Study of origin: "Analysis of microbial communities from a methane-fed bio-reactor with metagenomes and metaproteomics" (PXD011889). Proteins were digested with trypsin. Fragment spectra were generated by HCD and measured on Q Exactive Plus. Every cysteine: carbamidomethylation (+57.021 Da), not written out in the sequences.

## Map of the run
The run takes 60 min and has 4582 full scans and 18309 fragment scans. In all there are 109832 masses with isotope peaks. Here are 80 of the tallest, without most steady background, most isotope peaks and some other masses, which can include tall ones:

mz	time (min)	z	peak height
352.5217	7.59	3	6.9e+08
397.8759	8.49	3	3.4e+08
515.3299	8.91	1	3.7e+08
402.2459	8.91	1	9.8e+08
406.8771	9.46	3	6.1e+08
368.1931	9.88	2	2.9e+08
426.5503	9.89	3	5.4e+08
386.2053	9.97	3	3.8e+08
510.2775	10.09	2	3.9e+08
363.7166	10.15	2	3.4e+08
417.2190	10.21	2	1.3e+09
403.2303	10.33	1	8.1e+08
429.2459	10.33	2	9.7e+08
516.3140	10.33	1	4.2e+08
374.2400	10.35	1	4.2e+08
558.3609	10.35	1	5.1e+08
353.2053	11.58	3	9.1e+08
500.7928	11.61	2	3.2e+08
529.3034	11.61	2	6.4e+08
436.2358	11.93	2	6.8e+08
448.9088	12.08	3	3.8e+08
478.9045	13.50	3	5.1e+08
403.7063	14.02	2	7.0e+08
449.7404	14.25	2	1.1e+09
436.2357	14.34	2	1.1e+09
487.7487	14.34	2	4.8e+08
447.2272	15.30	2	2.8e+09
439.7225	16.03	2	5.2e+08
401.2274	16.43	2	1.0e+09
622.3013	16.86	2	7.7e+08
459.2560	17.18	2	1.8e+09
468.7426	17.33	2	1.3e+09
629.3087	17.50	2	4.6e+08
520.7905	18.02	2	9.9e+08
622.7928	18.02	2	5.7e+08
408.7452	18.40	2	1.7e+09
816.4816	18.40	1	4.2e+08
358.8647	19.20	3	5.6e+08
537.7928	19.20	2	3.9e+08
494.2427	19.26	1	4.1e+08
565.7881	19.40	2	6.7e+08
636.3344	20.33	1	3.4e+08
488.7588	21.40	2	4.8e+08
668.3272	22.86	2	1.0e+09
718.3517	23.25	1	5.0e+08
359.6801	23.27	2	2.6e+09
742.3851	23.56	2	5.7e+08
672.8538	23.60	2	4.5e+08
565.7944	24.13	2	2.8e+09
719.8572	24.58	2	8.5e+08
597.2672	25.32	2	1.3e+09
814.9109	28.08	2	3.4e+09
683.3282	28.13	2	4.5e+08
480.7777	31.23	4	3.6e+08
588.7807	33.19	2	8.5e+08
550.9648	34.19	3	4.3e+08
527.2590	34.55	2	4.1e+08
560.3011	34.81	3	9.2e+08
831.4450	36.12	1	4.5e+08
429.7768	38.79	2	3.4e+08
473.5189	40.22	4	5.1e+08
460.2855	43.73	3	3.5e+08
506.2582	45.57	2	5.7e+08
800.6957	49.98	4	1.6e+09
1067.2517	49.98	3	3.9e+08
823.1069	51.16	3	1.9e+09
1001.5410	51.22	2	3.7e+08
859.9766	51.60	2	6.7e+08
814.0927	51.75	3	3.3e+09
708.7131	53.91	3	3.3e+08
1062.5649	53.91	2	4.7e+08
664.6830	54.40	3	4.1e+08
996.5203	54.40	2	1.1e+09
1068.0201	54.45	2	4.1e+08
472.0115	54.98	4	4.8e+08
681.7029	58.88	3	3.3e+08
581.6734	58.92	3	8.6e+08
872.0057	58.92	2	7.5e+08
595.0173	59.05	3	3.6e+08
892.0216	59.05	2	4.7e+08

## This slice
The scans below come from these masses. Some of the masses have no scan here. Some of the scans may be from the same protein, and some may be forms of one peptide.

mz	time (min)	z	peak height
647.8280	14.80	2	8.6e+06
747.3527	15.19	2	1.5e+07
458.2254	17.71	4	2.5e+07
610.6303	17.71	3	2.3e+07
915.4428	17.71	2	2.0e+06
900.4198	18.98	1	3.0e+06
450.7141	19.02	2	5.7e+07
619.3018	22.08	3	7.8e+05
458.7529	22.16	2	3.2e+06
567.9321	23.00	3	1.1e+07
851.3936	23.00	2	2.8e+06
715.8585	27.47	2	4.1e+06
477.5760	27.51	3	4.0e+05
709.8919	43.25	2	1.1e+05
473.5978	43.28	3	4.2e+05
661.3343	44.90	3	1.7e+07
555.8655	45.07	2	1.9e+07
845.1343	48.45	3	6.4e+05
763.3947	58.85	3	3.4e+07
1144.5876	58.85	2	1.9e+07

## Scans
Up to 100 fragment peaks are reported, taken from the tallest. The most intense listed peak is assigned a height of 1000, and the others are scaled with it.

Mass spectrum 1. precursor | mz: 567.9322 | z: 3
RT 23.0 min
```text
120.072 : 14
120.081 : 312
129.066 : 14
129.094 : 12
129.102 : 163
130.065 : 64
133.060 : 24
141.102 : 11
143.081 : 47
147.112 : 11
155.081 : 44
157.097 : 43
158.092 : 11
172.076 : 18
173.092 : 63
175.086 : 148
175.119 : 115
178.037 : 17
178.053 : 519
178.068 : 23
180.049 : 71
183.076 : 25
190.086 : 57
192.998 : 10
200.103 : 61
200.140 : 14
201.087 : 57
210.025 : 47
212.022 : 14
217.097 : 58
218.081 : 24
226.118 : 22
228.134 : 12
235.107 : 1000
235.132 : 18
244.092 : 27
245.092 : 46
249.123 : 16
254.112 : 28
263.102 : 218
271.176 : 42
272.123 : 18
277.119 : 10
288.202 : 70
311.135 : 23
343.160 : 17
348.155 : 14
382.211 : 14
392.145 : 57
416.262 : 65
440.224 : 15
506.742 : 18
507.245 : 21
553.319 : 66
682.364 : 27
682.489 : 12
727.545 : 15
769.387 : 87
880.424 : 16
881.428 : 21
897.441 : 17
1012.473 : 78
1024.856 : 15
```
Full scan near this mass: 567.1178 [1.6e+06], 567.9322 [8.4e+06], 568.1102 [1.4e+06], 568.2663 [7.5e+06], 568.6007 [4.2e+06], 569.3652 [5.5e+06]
Annotated peaks:
y1 +R: 175.12
y2 +I: 288.20
y3 +Q: 416.26
y4 +H: 553.32
y5 +E: 682.36
y6 +S: 769.39
y7 +Q: 897.44
y8 +D: 1012.47
y8++: 506.74
b2 +DF: 263.10
b3 +E: 392.15
y1-NH3: 158.09
y2-NH3: 271.18
y7-NH3: 880.42
y7-H2O++: 440.22
b2-H2O: 245.09
a2: 235.11
internal AG: 129.07
internal GV-CO: 129.10
internal AA: 143.08
internal GV: 157.10
internal EA-CO: 173.09
internal EA-H2O: 183.08
internal AAG: 200.10
internal EA: 201.09
internal AGV: 228.13
internal DQ: 244.09
internal FE-CO: 249.12
internal EAA-H2O: 254.11
internal EAA: 272.12
internal FE: 277.12
internal VDQ: 343.16
internal FEA: 348.16
imm(F): 120.08
y8++ M+1: 507.25
Proposed peptide: DFEAAGVDQSEHQIR (firm)

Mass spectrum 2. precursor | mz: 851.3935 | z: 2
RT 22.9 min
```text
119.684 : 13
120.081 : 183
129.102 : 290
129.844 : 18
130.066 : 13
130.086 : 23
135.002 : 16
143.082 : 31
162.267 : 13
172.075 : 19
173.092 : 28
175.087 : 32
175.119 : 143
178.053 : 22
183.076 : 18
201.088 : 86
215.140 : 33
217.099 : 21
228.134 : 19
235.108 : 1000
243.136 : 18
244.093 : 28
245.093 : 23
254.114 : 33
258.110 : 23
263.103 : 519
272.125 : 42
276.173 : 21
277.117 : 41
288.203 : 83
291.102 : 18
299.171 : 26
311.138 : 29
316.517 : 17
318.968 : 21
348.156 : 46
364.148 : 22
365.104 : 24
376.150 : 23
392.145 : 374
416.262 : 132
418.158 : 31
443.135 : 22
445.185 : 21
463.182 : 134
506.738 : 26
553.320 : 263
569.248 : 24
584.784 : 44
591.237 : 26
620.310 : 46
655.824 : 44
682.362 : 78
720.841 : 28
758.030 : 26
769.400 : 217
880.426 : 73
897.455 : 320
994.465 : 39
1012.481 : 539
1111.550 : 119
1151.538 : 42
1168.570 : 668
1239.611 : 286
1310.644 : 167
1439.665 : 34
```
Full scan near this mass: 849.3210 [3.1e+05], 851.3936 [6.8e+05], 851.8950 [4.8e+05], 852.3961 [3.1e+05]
Same neutral mass as scan 1, at another charge and at about the same time. Shared peaks include scan 1's y2, y3, y4, y5, y6, y7, y8 and y8++.
Annotated peaks:
y1 +R: 175.12
y2 +I: 288.20
y3 +Q: 416.26
y4 +H: 553.32
y5 +E: 682.36
y6 +S: 769.40
y7 +Q: 897.46
y8 +D: 1012.48
y8++: 506.74
y9 +V: 1111.55
y10 +G: 1168.57
y10++: 584.78
y11 +A: 1239.61
y11++: 620.31
y12 +A: 1310.64
y12++: 655.82
b2 +DF: 263.10
b3 +E: 392.15
b4 +A: 463.18
b6 +AG: 591.24
y7-NH3: 880.43
y8-H2O: 994.47
y10-NH3: 1151.54
b2-H2O: 245.09
a2: 235.11
a3: 364.15
internal AA: 143.08
internal EA-CO: 173.09
internal EA-H2O: 183.08
internal EA: 201.09
internal AGV: 228.13
internal DQ: 244.09
internal EAA-H2O: 254.11
internal EAA: 272.13
internal FE: 277.12
internal AAGV: 299.17
internal FEA: 348.16
imm(F): 120.08
Proposed peptide: DFEAAGVDQSEHQIR (firm)

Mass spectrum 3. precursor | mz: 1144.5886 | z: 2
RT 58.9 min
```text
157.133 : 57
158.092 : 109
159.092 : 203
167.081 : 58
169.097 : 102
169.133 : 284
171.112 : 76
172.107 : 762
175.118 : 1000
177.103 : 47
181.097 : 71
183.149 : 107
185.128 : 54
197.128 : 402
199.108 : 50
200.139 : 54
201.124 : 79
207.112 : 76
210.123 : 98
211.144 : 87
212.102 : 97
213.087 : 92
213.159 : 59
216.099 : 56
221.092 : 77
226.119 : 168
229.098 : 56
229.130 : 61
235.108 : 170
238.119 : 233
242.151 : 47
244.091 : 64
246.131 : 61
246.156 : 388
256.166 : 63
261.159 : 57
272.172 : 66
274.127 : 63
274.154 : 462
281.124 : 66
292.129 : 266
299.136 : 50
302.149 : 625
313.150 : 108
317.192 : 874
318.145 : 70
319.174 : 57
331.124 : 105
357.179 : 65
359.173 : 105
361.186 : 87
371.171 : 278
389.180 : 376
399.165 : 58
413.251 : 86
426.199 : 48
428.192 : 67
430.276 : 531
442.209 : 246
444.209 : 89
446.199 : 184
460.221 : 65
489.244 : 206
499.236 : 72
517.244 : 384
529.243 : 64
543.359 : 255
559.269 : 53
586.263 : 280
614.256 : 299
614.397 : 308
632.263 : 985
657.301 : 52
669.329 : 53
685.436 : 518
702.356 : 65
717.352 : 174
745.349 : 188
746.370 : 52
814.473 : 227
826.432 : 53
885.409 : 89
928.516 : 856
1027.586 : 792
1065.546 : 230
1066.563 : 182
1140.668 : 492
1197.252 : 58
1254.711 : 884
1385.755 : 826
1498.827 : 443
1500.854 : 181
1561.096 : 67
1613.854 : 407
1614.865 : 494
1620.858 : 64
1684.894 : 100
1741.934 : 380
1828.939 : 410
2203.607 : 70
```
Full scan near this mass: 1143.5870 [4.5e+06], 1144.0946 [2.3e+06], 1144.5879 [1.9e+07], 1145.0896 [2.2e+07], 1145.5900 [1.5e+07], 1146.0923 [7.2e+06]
Annotated peaks:
y1 +R: 175.12
y2 +A: 246.16
y3 +A: 317.19
y4 +L: 430.28
y5 +L: 543.36
y6 +A: 614.40
y7 +A: 685.44
y8 +E: 814.47
y9 +N: 928.52
y10 +V: 1027.59
y11 +L: 1140.67
y12 +N: 1254.71
y13 +M: 1385.76
y14 +L: 1498.83
y15 +D: 1613.85
y16 +A: 1684.89
y17 +G: 1741.93
y18 +S: 1828.94
y21++ +PGF: 1065.55
b4: 313.15
b5 +F: 460.22
y1-NH3: 158.09
y2-NH3: 229.13
y4-NH3: 413.25
b3-H2O: 238.12
b5-H2O: 442.21
b6-H2O: 529.24
b7-H2O: 586.26
b8-H2O: 657.30
b10-H2O: 885.41
internal AL-CO: 157.13
internal TP-CO: 171.11
internal TP-H2O: 181.10
internal AL: 185.13
internal TP: 199.11
internal FS-CO: 207.11
internal LV: 213.16
internal SGA: 216.10
internal FS: 235.11
internal NE: 244.09
internal AAL: 256.17
internal GFS: 292.13
internal PGF: 302.15
internal SGAD: 331.12
internal LMN: 359.17
internal PGFS: 389.18
internal PGFSG: 446.20
y15 M+1: 1614.87
Proposed peptide: GTPGFSGADLMNLVNEAALLAAR (firm)

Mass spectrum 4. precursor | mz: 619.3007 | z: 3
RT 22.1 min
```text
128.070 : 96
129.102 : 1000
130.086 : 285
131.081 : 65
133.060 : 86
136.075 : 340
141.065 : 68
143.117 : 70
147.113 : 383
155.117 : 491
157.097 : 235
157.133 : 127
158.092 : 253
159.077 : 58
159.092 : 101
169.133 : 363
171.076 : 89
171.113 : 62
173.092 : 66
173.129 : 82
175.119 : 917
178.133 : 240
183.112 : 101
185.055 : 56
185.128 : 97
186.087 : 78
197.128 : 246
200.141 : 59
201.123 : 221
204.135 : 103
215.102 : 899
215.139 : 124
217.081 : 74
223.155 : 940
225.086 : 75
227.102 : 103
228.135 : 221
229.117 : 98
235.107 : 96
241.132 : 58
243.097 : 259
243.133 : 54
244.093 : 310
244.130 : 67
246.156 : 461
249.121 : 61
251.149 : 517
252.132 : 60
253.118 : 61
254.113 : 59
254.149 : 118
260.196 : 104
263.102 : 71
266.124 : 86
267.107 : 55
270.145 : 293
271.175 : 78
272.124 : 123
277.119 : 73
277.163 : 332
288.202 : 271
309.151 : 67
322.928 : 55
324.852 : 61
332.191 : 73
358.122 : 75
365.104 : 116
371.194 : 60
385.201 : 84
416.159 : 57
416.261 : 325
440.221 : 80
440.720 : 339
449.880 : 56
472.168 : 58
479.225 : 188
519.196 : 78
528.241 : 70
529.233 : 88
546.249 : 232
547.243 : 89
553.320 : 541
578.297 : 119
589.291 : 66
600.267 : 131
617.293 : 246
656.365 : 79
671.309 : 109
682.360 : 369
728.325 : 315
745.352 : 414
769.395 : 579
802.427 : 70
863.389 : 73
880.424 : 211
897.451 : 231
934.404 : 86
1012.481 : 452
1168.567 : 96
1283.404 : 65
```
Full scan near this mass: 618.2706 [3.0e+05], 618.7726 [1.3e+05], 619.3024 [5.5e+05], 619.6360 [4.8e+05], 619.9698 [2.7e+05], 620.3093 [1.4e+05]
Against scan 1, the neutral mass is about 154.11 Da heavier. Shared peaks include that scan's y1, y2, y3, y4, y5, y6, y7 and y8. Moved by the same mass: that scan's b3 to 546.25 (b4 here).
Annotated peaks:
y1 +R: 175.12
y2 +I: 288.20
y3 +Q: 416.26
y4 +H: 553.32
y4++: 277.16
y5 +E: 682.36
y6 +S: 769.40
y6++: 385.20
y7 +Q: 897.45
y8 +D: 1012.48
y10 +GV: 1168.57
b1 +[+26.0157]-K: 155.12
b2 +D: 270.15
b4 +FE: 546.25
b5 +A: 617.29
b5++: 309.15
b7 +AG: 745.35
y1-NH3: 158.09
y2-NH3: 271.18
y7-NH3: 880.42
y7-H2O++: 440.22
y7-NH3++: 440.72
b2-H2O: 252.13
b2-NH3: 253.12
b4-H2O: 528.24
b4-NH3: 529.23
b5-NH3: 600.27
b6-NH3: 671.31
b7-NH3: 728.33
internal GV-CO: 129.10
internal GV: 157.10
internal VD: 215.10
internal SE: 217.08
internal AGV: 228.14
internal DF-CO: 235.11
internal DQ: 244.09
internal FE-CO: 249.12
internal EAA-H2O: 254.11
internal DF: 263.10
internal HQ: 266.12
internal EH: 267.11
internal EAA: 272.12
internal FE: 277.12
Proposed peptide: [+26.0157]-KDFEAAGVDQSEHQIR (good)

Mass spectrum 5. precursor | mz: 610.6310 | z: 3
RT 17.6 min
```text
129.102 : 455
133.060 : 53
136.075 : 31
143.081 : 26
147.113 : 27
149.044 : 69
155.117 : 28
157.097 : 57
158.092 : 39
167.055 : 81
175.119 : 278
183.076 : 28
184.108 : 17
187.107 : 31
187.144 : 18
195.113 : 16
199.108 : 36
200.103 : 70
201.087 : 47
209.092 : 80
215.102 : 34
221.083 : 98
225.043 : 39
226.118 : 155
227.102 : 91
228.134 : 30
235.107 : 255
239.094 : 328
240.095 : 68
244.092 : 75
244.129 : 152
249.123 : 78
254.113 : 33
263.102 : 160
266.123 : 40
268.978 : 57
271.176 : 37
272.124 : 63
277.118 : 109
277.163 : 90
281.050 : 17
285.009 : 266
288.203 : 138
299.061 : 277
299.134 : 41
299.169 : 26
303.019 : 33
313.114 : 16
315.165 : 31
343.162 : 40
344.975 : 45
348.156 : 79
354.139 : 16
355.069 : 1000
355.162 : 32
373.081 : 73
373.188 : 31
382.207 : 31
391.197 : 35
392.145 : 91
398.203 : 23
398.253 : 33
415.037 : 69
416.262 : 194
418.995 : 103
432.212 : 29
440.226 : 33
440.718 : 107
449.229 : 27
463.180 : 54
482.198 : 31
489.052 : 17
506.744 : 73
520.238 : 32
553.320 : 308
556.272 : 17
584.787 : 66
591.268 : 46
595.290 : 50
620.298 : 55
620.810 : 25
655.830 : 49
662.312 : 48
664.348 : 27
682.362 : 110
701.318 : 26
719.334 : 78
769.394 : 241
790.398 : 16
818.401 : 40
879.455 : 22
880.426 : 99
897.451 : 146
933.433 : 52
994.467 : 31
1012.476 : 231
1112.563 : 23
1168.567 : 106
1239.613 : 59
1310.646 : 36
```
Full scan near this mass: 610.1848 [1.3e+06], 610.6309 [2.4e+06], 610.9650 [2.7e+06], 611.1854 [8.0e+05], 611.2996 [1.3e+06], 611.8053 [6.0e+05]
Against scan 4, this peptide measures about 26.01 Da lighter. Shared peaks include that scan's y3, y4, y4++, y5, y6, y7, y8 and y10. Shifted by that mass: that scan's b2 to 244.13, b4 to 520.24, b7 to 719.33.
Annotated peaks:
y1 +R: 175.12
y2 +I: 288.20
y3 +Q: 416.26
y4 +H: 553.32
y4++: 277.16
y5 +E: 682.36
y6 +S: 769.39
y7 +Q: 897.45
y7++: 449.23
y8 +D: 1012.48
y8++: 506.74
y9++ +V: 556.27
y10 +G: 1168.57
y10++: 584.79
y11 +A: 1239.61
y11++: 620.30
y12 +A: 1310.65
y12++: 655.83
b2 +KD: 244.13
b3 +F: 391.20
b4 +E: 520.24
b5 +A: 591.27
b6 +A: 662.31
b7 +G: 719.33
b8 +V: 818.40
b9 +D: 933.43
y1-NH3: 158.09
y2-NH3: 271.18
y3-H2O: 398.25
y5-H2O: 664.35
y7-NH3: 880.43
y7-H2O++: 440.23
y7-NH3++: 440.72
y8-H2O: 994.47
b2-H2O: 226.12
b2-NH3: 227.10
b3-H2O: 373.19
b7-H2O: 701.32
internal AAG: 200.10
internal AGV: 228.13
internal EAA-H2O: 254.11
internal EAA: 272.12
internal AAGV: 299.17
internal VDQ: 343.16
internal FEA: 348.16
internal SEH: 354.14
internal DFE: 392.15
internal DFEA: 463.18
internal QSEH: 482.20
Proposed peptide: KDFEAAGVDQSEHQIR (firm)

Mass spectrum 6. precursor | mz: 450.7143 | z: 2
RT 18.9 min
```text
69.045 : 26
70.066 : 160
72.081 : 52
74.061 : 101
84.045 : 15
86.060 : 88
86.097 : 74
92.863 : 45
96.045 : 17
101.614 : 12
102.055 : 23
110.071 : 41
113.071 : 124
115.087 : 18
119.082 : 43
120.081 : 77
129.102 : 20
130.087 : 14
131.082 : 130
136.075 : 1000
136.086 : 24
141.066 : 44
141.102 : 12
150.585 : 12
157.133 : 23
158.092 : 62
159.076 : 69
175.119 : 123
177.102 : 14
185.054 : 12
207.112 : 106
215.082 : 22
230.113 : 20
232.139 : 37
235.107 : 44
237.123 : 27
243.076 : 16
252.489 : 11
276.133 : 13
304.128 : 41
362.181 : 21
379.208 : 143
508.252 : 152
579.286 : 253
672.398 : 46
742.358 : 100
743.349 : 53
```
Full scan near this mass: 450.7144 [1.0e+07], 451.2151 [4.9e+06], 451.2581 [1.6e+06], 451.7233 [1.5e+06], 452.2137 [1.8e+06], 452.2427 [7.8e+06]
Annotated peaks:
y1 +R: 175.12
y3 +GF: 379.21
y4 +E: 508.25
y5 +A: 579.29
y6 +Y: 742.36
b2 +GT: 159.08
y1-NH3: 158.09
y3-NH3: 362.18
b2-H2O: 141.07
b3-H2O: 304.13
a2: 131.08
internal YA-CO: 207.11
internal YA: 235.11
imm(T): 74.06
imm(E-H2O): 84.05
imm(E): 102.06
imm(F): 120.08
imm(Y): 136.08
Proposed peptide: GTYAEGFR (firm)

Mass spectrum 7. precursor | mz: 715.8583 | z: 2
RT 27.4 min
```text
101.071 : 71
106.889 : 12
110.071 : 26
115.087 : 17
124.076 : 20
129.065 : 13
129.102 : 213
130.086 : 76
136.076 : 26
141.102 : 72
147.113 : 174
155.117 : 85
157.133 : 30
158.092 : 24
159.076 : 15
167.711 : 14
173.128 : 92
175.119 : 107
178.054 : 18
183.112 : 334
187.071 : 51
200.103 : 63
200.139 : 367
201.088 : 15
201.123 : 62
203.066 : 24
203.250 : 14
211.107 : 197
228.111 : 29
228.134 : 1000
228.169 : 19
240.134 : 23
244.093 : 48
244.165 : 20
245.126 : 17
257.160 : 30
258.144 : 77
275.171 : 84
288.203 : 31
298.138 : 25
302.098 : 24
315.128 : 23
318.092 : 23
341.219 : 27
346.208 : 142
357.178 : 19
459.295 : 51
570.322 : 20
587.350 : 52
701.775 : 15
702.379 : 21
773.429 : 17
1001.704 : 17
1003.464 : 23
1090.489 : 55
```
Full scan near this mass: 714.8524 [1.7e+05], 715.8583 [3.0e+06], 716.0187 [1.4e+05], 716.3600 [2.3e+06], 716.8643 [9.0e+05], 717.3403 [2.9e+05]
Annotated peaks:
y1 +K: 147.11
y2 +Q: 275.17
y3 +A: 346.21
y4 +I: 459.30
y5 +Q: 587.35
y6 +D: 702.38
y9 +DDA: 1003.46
y10 +S: 1090.49
b2 +IN: 228.13
b3 +L: 341.22
y1-H2O: 129.10
y1-NH3: 130.09
y2-H2O: 257.16
y2-NH3: 258.14
y5-NH3: 570.32
b2-NH3: 211.11
a2: 200.14
internal DA-CO: 159.08
internal LS-CO: 173.13
internal LS-H2O: 183.11
internal DA: 187.07
internal AQ: 200.10
internal LS: 201.12
internal SD: 203.07
internal DQ: 244.09
internal DDA: 302.10
internal ADQ: 315.13
internal SDD: 318.09
internal DQI: 357.18
imm(Q): 101.07
Proposed peptide: INLSDDADQIAQK (firm)

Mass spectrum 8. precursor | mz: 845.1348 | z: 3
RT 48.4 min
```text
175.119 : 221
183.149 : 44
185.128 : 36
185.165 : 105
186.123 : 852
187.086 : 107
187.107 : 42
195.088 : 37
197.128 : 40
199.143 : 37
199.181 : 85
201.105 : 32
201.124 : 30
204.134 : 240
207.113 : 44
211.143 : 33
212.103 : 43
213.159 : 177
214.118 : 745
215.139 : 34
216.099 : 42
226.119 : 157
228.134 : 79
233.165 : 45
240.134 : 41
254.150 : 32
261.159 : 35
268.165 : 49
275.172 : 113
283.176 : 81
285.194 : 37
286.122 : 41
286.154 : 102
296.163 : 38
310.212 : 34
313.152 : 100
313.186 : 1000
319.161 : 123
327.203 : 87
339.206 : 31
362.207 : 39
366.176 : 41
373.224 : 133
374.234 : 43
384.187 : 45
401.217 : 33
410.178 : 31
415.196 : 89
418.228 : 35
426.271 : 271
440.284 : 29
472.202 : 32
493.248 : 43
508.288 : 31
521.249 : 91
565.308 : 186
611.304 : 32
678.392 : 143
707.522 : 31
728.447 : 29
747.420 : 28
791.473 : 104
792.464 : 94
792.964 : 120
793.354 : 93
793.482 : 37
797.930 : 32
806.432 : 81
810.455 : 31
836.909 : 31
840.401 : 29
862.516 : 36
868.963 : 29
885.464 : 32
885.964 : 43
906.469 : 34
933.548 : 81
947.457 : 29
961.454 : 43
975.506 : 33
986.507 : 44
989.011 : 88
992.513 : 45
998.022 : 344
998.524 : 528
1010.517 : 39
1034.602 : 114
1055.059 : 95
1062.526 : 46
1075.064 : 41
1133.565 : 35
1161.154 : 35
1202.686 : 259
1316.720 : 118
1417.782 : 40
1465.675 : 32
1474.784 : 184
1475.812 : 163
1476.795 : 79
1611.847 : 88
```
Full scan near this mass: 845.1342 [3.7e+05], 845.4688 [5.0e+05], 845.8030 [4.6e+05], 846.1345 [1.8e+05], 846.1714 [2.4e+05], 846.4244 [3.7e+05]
Annotated peaks:
y1 +R: 175.12
y4 +FSV: 508.29
y5 +G: 565.31
y6 +L: 678.39
y7 +L: 791.47
y8 +A: 862.52
y9 +A: 933.55
y10 +T: 1034.60
y12 +PA: 1202.69
y13 +N: 1316.72
y14 +T: 1417.78
y15 +G: 1474.78
y16 +H: 1611.85
y16++: 806.43
y18++ +SA: 885.46
y20++ +PQ: 998.02
b2 +NV: 214.12
b3 +V: 313.19
b4 +L: 426.27
y16-NH3++: 797.93
y20-H2O++: 989.01
b3-NH3: 296.16
a2: 186.12
a3: 285.19
internal IP-CO: 183.15
internal AL: 185.13
internal VL-CO: 185.17
internal SV: 187.11
internal HG: 195.09
internal VV: 199.14
internal IP: 211.14
internal NP: 212.10
internal VL: 213.16
internal QS: 216.10
internal PQ: 226.12
internal PQS: 313.15
internal PQSA: 384.19
internal HGTN: 410.18
internal PQSAH: 521.25
y18++ M+1: 885.96
y20++ M+1: 998.52
Proposed peptide: NVVLIPQSAHGTNPATAALLGFSVR (firm)

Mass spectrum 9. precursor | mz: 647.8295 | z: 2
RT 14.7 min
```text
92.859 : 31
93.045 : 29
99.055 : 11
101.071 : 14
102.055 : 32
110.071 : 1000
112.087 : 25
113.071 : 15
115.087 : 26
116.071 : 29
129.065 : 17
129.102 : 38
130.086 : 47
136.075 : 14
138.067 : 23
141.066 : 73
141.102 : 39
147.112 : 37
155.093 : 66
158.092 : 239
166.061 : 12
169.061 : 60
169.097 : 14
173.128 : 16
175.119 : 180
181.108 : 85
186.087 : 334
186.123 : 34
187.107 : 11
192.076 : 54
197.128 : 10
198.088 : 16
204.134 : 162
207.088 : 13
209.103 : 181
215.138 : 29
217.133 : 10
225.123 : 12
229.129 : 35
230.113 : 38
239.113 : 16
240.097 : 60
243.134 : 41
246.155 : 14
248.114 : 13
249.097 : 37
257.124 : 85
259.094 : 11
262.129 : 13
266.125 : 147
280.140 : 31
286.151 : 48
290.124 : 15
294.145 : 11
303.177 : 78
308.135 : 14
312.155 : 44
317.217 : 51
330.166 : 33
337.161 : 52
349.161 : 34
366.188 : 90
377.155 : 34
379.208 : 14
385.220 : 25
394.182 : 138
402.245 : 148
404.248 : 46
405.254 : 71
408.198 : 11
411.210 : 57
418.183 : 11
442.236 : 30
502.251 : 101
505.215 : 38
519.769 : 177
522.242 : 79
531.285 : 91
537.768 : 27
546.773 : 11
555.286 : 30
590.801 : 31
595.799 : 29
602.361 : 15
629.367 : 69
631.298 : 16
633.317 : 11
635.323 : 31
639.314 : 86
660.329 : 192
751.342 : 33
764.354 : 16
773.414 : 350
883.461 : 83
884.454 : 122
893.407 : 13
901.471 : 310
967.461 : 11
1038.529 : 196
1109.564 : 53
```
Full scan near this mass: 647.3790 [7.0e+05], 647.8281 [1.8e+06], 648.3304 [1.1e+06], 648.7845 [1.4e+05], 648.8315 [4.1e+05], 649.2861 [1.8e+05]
Annotated peaks:
y1 +R: 175.12
y2 +A: 246.16
y3 +G: 303.18
y4 +V: 402.25
y5 +E: 531.29
y6 +E: 660.33
y7 +I: 773.41
y8 +Q: 901.47
y9 +H: 1038.53
y9++: 519.77
y10 +A: 1109.56
y10++: 555.29
y11++ +A: 590.80
b2 +NA: 186.09
b3 +A: 257.12
b4 +H: 394.18
b5 +Q: 522.24
b6 +I: 635.32
b8 +EE: 893.41
y3-NH3: 286.15
y4-NH3: 385.22
y8-H2O: 883.46
y8-H2O++: 442.24
y10-NH3++: 546.77
b2-NH3: 169.06
b3-H2O: 239.11
b3-NH3: 240.10
b4-NH3: 377.16
b5-NH3: 505.22
a2: 158.09
a3: 229.13
a4: 366.19
precursor-NH3++: 639.31
internal GA: 129.07
internal AH-CO: 181.11
internal AH: 209.10
internal IE-CO: 215.14
internal IE-H2O: 225.12
internal IE: 243.13
internal EE: 259.09
internal HQ: 266.13
internal AAH: 280.14
internal AHQ: 337.16
internal HQI: 379.21
internal AAHQ: 408.20
imm(Q): 101.07
imm(E): 102.06
imm(H): 110.07
imm(R-NH3): 112.09
Proposed peptide: NAAHQIEEVGAR (fair)

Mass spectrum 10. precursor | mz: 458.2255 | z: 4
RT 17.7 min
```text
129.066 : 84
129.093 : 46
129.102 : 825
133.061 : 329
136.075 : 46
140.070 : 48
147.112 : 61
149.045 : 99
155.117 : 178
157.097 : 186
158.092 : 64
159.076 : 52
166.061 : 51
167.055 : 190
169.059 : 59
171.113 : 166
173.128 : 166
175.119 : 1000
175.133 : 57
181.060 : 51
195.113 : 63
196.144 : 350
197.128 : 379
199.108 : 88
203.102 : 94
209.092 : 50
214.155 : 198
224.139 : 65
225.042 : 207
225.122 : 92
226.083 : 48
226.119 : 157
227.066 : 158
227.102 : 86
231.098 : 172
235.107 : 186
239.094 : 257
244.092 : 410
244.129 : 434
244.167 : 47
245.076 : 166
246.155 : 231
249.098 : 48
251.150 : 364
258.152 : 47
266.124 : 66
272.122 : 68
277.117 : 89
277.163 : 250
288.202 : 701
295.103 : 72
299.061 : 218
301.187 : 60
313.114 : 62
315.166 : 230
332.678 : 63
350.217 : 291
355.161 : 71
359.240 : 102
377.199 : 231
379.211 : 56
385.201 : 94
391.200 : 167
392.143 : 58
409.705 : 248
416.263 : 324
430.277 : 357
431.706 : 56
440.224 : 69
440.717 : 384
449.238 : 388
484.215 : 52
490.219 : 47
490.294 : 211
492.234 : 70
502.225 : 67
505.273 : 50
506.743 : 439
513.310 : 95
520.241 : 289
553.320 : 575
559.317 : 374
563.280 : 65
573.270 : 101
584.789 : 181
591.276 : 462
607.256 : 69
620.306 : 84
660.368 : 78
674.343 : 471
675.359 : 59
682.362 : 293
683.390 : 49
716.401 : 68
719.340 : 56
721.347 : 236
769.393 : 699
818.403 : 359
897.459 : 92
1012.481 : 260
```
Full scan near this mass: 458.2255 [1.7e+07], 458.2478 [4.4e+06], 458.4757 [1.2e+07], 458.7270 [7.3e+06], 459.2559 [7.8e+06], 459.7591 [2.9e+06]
The same neutral mass as scan 5, at another charge and at about the same time. Recurring here: scan 5's y4++, y5, y6, y7, y8, y8++, y10++ and y11++.
Annotated peaks:
y1 +R: 175.12
y2 +I: 288.20
y3 +Q: 416.26
y4 +H: 553.32
y4++: 277.16
y5 +E: 682.36
y6 +S: 769.39
y6++: 385.20
y7 +Q: 897.46
y8 +D: 1012.48
y8++: 506.74
y10++ +GV: 584.79
y11++ +A: 620.31
b2 +KD: 244.13
b3 +F: 391.20
b4 +E: 520.24
b5 +A: 591.28
b7 +AG: 719.34
b8 +V: 818.40
b8++: 409.71
y1-NH3: 158.09
y5-H2O++: 332.68
y7-H2O++: 440.22
y7-NH3++: 440.72
b2-H2O: 226.12
b2-NH3: 227.10
b4-H2O: 502.23
b5-H2O: 573.27
a5: 563.28
internal AG: 129.07
internal GV-CO: 129.10
internal GV: 157.10
internal DQ: 244.09
internal HQ: 266.12
internal EAA: 272.12
internal FE: 277.12
internal HQI: 379.21
internal DFE: 392.14
Proposed peptide: KDFEAAGVDQSEHQIR (firm)

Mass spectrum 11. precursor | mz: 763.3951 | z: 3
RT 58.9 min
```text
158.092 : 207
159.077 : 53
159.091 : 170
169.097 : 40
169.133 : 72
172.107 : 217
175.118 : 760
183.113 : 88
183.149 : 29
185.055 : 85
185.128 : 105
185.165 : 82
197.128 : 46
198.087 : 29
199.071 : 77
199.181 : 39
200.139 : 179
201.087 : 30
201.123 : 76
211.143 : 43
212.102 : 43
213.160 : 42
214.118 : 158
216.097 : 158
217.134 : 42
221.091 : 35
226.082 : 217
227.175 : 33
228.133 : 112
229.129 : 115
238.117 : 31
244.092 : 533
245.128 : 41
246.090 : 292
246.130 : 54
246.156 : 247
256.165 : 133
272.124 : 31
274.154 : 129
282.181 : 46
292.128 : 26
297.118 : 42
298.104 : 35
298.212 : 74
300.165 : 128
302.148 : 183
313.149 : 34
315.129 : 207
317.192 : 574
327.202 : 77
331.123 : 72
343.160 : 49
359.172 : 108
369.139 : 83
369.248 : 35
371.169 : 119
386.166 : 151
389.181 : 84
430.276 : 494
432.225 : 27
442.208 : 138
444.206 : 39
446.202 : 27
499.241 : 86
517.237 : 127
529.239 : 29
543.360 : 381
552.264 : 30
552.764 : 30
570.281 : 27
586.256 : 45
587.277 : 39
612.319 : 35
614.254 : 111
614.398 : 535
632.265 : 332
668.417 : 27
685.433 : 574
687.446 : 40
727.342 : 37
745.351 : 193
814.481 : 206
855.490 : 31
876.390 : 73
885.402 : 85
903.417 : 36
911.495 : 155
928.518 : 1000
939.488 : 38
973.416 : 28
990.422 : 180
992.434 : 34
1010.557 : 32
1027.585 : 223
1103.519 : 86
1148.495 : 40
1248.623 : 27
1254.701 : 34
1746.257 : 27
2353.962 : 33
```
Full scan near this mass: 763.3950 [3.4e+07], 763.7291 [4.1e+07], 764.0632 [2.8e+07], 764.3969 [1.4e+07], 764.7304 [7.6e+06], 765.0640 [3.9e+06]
Same neutral mass as scan 3, at another charge and at about the same time. Recurring here: that scan's y4, y5, y6, y7, y8, y9, y10 and y12.
Annotated peaks:
y1 +R: 175.12
y2 +A: 246.16
y3 +A: 317.19
y4 +L: 430.28
y5 +L: 543.36
y6 +A: 614.40
y7 +A: 685.43
y8 +E: 814.48
y9 +N: 928.52
y10 +V: 1027.59
y12 +NL: 1254.70
b2 +GT: 159.08
b4 +PG: 313.15
b10: 903.42
b12 +MN: 1148.50
y1-NH3: 158.09
y2-NH3: 229.13
y3-NH3: 300.17
y9-NH3: 911.50
y10-NH3: 1010.56
b3-H2O: 238.12
b5-H2O: 442.21
b6-H2O: 529.24
b7-H2O: 586.26
b10-H2O: 885.40
a3: 228.13
internal AL: 185.13
internal LV-CO: 185.17
internal SGA-H2O: 198.09
internal LL-CO: 199.18
internal EA: 201.09
internal LV: 213.16
internal VN: 214.12
internal SGA: 216.10
internal NE-H2O: 226.08
internal LL: 227.18
internal NE: 244.09
internal MN: 246.09
internal AAL: 256.17
internal EAA: 272.12
internal GFS: 292.13
internal NEA-H2O: 297.12
internal ALL: 298.21
internal PGF: 302.15
internal NEA: 315.13
internal NLV: 327.20
internal SGAD: 331.12
internal VNE: 343.16
internal LMN: 359.17
internal AALL: 369.25
internal NEAA: 386.17
internal PGFS: 389.18
internal PGFSG: 446.20
internal PGFSGA: 517.24
Proposed peptide: GTPGFSGADLMNLVNEAALLAAR (firm)

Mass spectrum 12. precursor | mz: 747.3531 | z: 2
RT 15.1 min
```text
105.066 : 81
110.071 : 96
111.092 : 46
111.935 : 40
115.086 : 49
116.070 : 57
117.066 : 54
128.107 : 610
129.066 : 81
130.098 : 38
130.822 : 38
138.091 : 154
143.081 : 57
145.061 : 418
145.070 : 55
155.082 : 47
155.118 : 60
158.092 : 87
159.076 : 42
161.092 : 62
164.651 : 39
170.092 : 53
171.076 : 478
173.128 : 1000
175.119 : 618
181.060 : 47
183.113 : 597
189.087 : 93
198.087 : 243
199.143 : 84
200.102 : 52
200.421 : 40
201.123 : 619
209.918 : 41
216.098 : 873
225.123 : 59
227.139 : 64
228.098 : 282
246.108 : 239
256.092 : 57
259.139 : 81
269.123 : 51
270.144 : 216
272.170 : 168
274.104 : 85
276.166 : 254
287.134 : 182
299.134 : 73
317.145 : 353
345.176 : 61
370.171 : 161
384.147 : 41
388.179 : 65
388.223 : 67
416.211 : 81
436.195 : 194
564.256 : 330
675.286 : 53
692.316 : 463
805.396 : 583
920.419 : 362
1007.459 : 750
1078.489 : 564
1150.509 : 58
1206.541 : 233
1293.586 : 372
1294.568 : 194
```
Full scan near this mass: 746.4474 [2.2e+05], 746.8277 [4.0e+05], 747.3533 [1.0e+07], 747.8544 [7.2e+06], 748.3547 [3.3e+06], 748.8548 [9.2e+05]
Annotated peaks:
y1 +R: 175.12
y2 +T: 276.17
y3 +C: 436.20
y4 +Q: 564.26
y5 +Q: 692.32
y6 +I: 805.40
y7 +D: 920.42
y8 +S: 1007.46
y9 +A: 1078.49
y11 +GA: 1206.54
y12 +S: 1293.59
b2 +VT: 201.12
b4 +SG: 345.18
b5 +A: 416.21
y1-NH3: 158.09
y2-NH3: 259.14
y5-NH3: 675.29
b2-H2O: 183.11
b3-H2O: 270.14
a2: 173.13
internal AA-CO: 115.09
internal SG-CO: 117.07
internal GA: 129.07
internal AA: 143.08
internal SG: 145.06
internal AS: 159.08
internal TS-CO: 161.09
internal TS-H2O: 171.08
internal TS: 189.09
internal SGA-H2O: 198.09
internal GAA: 200.10
internal SGA: 216.10
internal TSG-H2O: 228.10
internal TSG: 246.11
internal ASD-H2O: 256.09
internal ASD: 274.10
internal SGAA: 287.13
internal TSGA: 317.15
Proposed peptide: VTSGAASDIQQCTR (firm)

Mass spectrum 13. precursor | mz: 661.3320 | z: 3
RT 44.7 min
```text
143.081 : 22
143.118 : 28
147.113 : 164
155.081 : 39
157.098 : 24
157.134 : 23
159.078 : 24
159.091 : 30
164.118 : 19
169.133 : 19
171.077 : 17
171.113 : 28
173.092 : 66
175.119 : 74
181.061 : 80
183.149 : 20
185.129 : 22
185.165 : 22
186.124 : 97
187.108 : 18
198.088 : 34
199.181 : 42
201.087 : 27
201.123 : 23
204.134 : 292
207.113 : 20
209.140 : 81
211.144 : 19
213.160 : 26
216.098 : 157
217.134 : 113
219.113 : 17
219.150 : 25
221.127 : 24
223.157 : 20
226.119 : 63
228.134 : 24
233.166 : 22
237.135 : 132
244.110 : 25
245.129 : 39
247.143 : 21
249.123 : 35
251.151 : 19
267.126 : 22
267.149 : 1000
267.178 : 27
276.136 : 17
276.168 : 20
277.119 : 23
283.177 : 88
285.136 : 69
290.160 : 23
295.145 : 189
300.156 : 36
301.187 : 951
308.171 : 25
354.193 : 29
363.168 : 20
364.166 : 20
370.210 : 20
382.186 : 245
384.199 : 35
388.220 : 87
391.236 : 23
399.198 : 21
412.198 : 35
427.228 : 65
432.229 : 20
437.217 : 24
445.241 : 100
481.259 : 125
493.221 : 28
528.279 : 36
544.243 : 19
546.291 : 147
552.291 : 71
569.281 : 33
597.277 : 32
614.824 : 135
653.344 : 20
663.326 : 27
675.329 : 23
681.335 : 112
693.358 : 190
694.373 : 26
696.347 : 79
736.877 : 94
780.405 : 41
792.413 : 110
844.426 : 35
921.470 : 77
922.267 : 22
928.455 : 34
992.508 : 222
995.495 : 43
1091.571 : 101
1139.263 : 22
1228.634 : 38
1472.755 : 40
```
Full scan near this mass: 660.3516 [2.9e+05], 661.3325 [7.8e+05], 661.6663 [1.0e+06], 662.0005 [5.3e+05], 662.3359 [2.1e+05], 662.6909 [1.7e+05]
Annotated peaks:
y1 +K: 147.11
y2 +G: 204.13
y3 +P: 301.19
y4 +S: 388.22
y5 +G: 445.24
y6 +T: 546.29
y7 +F: 693.36
y9 +EV: 921.47
y10 +A: 992.51
y11 +V: 1091.57
y12 +H: 1228.63
y12++: 614.82
y14 +PF: 1472.76
y14++: 736.88
y16++ +SQ: 844.43
b2 +FF: 295.15
y2-H2O: 186.12
y2-NH3: 187.11
y3-H2O: 283.18
y4-H2O: 370.21
y5-H2O: 427.23
y6-H2O: 528.28
b3-H2O: 364.17
a2: 267.15
internal VA-CO: 143.12
internal PG: 155.08
internal TG: 159.08
internal VA: 171.11
internal AE-CO: 173.09
internal SQ-H2O: 198.09
internal AE: 201.09
internal HV-CO: 209.14
internal SQ: 216.10
internal PF-CO: 217.13
internal VF-CO: 219.15
internal FT-CO: 221.13
internal QP: 226.12
internal HV: 237.14
internal PF: 245.13
internal VF: 247.14
internal FT: 249.12
internal FH: 285.14
internal VAE: 300.16
internal HVA: 308.17
internal FSQ: 363.17
internal PFH: 382.19
internal HVAE: 437.22
internal PFHV: 481.26
internal PFHVA: 552.29
internal PFHVAE: 681.34
Proposed peptide: FFSQPFHVAEVFTGSPGK (firm)

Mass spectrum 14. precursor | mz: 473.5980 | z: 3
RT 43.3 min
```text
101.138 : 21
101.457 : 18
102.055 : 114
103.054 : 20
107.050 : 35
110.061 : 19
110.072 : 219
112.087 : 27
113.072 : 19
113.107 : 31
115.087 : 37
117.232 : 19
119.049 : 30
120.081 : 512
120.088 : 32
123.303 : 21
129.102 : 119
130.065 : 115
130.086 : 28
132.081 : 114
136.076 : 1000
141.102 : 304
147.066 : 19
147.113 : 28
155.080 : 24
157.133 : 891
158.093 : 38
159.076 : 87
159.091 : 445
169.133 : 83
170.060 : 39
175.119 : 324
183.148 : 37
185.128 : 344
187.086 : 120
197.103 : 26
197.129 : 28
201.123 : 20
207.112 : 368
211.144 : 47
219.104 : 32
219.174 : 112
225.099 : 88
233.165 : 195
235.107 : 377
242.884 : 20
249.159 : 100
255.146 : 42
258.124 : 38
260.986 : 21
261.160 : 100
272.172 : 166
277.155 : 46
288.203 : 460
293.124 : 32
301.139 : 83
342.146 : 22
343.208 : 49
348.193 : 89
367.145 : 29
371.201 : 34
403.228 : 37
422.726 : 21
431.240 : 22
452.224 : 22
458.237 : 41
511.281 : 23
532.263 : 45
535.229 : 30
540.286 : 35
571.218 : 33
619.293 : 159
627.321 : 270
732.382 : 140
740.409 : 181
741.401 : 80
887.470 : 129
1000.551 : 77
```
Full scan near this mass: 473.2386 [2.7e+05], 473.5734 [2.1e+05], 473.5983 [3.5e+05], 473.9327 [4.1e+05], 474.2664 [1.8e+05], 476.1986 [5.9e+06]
Annotated peaks:
y1 +R: 175.12
y2 +L: 288.20
y3 +D: 403.23
y4 +H: 540.29
y5 +S: 627.32
y6 +I: 740.41
y7 +F: 887.47
y8 +L: 1000.55
b2 +AL: 185.13
y1-NH3: 158.09
a2: 157.13
internal SH-CO: 197.10
internal IS: 201.12
internal AY-CO: 207.11
internal SH: 225.10
internal LF-CO: 233.17
internal AY: 235.11
internal YL-CO: 249.16
internal LF: 261.16
internal YL: 277.16
internal LAY: 348.19
imm(H): 110.07
imm(R-NH3): 112.09
imm(F): 120.08
imm(Y): 136.08
Proposed peptide: ALAYLFISHDLR (firm)

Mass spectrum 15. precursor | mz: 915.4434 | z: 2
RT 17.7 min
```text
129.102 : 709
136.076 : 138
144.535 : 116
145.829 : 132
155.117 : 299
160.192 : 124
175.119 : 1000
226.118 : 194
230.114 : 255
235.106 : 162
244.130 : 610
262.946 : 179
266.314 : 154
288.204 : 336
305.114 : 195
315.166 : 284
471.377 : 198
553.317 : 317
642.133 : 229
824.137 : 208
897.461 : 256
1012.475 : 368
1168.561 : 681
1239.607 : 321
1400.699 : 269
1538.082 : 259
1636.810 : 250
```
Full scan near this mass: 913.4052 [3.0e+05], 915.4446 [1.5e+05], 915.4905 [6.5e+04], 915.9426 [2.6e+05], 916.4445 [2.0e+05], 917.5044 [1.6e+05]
Same neutral mass as scan 10, in a different charge state and at about the same time. Shared peaks include scan 10's b2, y1, y2, y4, y7 and y8.
Annotated peaks:
y1 +R: 175.12
y2 +I: 288.20
y4 +HQ: 553.32
y7 +QSE: 897.46
y8 +D: 1012.48
y10 +GV: 1168.56
y11 +A: 1239.61
b2 +KD: 244.13
b2-H2O: 226.12
Proposed peptide: KDFEAAGVDQSEHQIR (firm)

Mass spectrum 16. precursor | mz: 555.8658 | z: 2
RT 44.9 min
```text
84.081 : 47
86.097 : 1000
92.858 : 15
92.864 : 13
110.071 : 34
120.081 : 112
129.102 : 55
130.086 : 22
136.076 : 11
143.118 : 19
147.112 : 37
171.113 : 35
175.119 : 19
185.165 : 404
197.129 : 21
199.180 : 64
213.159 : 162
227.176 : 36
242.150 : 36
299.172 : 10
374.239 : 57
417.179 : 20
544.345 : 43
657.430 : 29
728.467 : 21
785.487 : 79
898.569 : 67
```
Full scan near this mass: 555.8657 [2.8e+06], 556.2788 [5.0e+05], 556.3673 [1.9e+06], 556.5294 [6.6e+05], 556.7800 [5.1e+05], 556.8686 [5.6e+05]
Annotated peaks:
y1 +K: 147.11
y4 +GGL: 374.24
y6 +GL: 544.35
y7 +L: 657.43
y8 +A: 728.47
y9 +G: 785.49
y10 +I: 898.57
b2 +IV: 213.16
y1-H2O: 129.10
y1-NH3: 130.09
a2: 185.17
internal IG-CO: 143.12
internal IG: 171.11
internal IGA: 242.15
internal GALG: 299.17
imm(K-NH3): 84.08
imm(L/I): 86.10
Proposed peptide: IVIGALGLGGLK (firm)

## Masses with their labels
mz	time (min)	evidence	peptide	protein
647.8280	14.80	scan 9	NAAHQIEEVGAR (uncertain)	-
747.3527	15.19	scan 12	VTSGAASDIQQCTR	ATP-dependent zinc metalloprotease FtsH (A0A9W6GU76)
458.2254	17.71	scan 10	KDFEAAGVDQSEHQIR	DUF1476 domain-containing protein (A0A9W6GWQ6)
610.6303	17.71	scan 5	KDFEAAGVDQSEHQIR	DUF1476 domain-containing protein (A0A9W6GWQ6)
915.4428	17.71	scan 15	KDFEAAGVDQSEHQIR	DUF1476 domain-containing protein (A0A9W6GWQ6)
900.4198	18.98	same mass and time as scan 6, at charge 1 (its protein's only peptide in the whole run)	GTYAEGFR	TonB-dependent receptor (A0A7G9TGZ4) (rests on one peptide)
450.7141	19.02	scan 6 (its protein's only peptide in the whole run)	GTYAEGFR	TonB-dependent receptor (A0A7G9TGZ4) (rests on one peptide)
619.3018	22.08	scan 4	[+26.0157]-KDFEAAGVDQSEHQIR	DUF1476 domain-containing protein (A0A9W6GWQ6)
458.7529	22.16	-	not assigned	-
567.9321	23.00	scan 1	DFEAAGVDQSEHQIR	DUF1476 domain-containing protein (A0A9W6GWQ6)
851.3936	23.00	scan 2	DFEAAGVDQSEHQIR	DUF1476 domain-containing protein (A0A9W6GWQ6)
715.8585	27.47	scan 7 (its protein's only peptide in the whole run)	INLSDDADQIAQK	trpS (rests on one peptide)
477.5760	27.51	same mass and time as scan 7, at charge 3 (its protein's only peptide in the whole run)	INLSDDADQIAQK	trpS (rests on one peptide)
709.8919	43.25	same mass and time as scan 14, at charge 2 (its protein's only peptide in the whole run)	ALAYLFISHDLR	ABC transporter ATP-binding protein (A0A9W6GU44) (rests on one peptide)
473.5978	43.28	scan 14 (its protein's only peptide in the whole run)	ALAYLFISHDLR	ABC transporter ATP-binding protein (A0A9W6GU44) (rests on one peptide)
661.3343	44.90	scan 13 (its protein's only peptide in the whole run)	FFSQPFHVAEVFTGSPGK	atpD (rests on one peptide)
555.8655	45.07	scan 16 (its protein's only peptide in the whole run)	IVIGALGLGGLK	mtdA (rests on one peptide)
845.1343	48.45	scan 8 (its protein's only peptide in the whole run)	NVVLIPQSAHGTNPATAALLGFSVR	glycine dehydrogenase (aminomethyl-transferring) (A0A9W6GR03) (rests on one peptide)
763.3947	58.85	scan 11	GTPGFSGADLMNLVNEAALLAAR	ATP-dependent zinc metalloprotease FtsH (A0A9W6GU76)
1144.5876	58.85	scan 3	GTPGFSGADLMNLVNEAALLAAR	ATP-dependent zinc metalloprotease FtsH (A0A9W6GU76)

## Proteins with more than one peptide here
- Scans 1, 2, 4, 5, 10 and 15: 2 peptides of DUF1476 domain-containing protein (LMG27198_33280, A0A9W6GWQ6, Methylocystis echinoides). These scans cover residues 101-116 of its 134 residues.
- Scans 3, 11 and 12: 2 peptides of ATP-dependent zinc metalloprotease FtsH (ftsH_1, A0A9W6GU76, Methylocystis echinoides). These scans cover residues 356-378 and 489-502 of its 639 residues.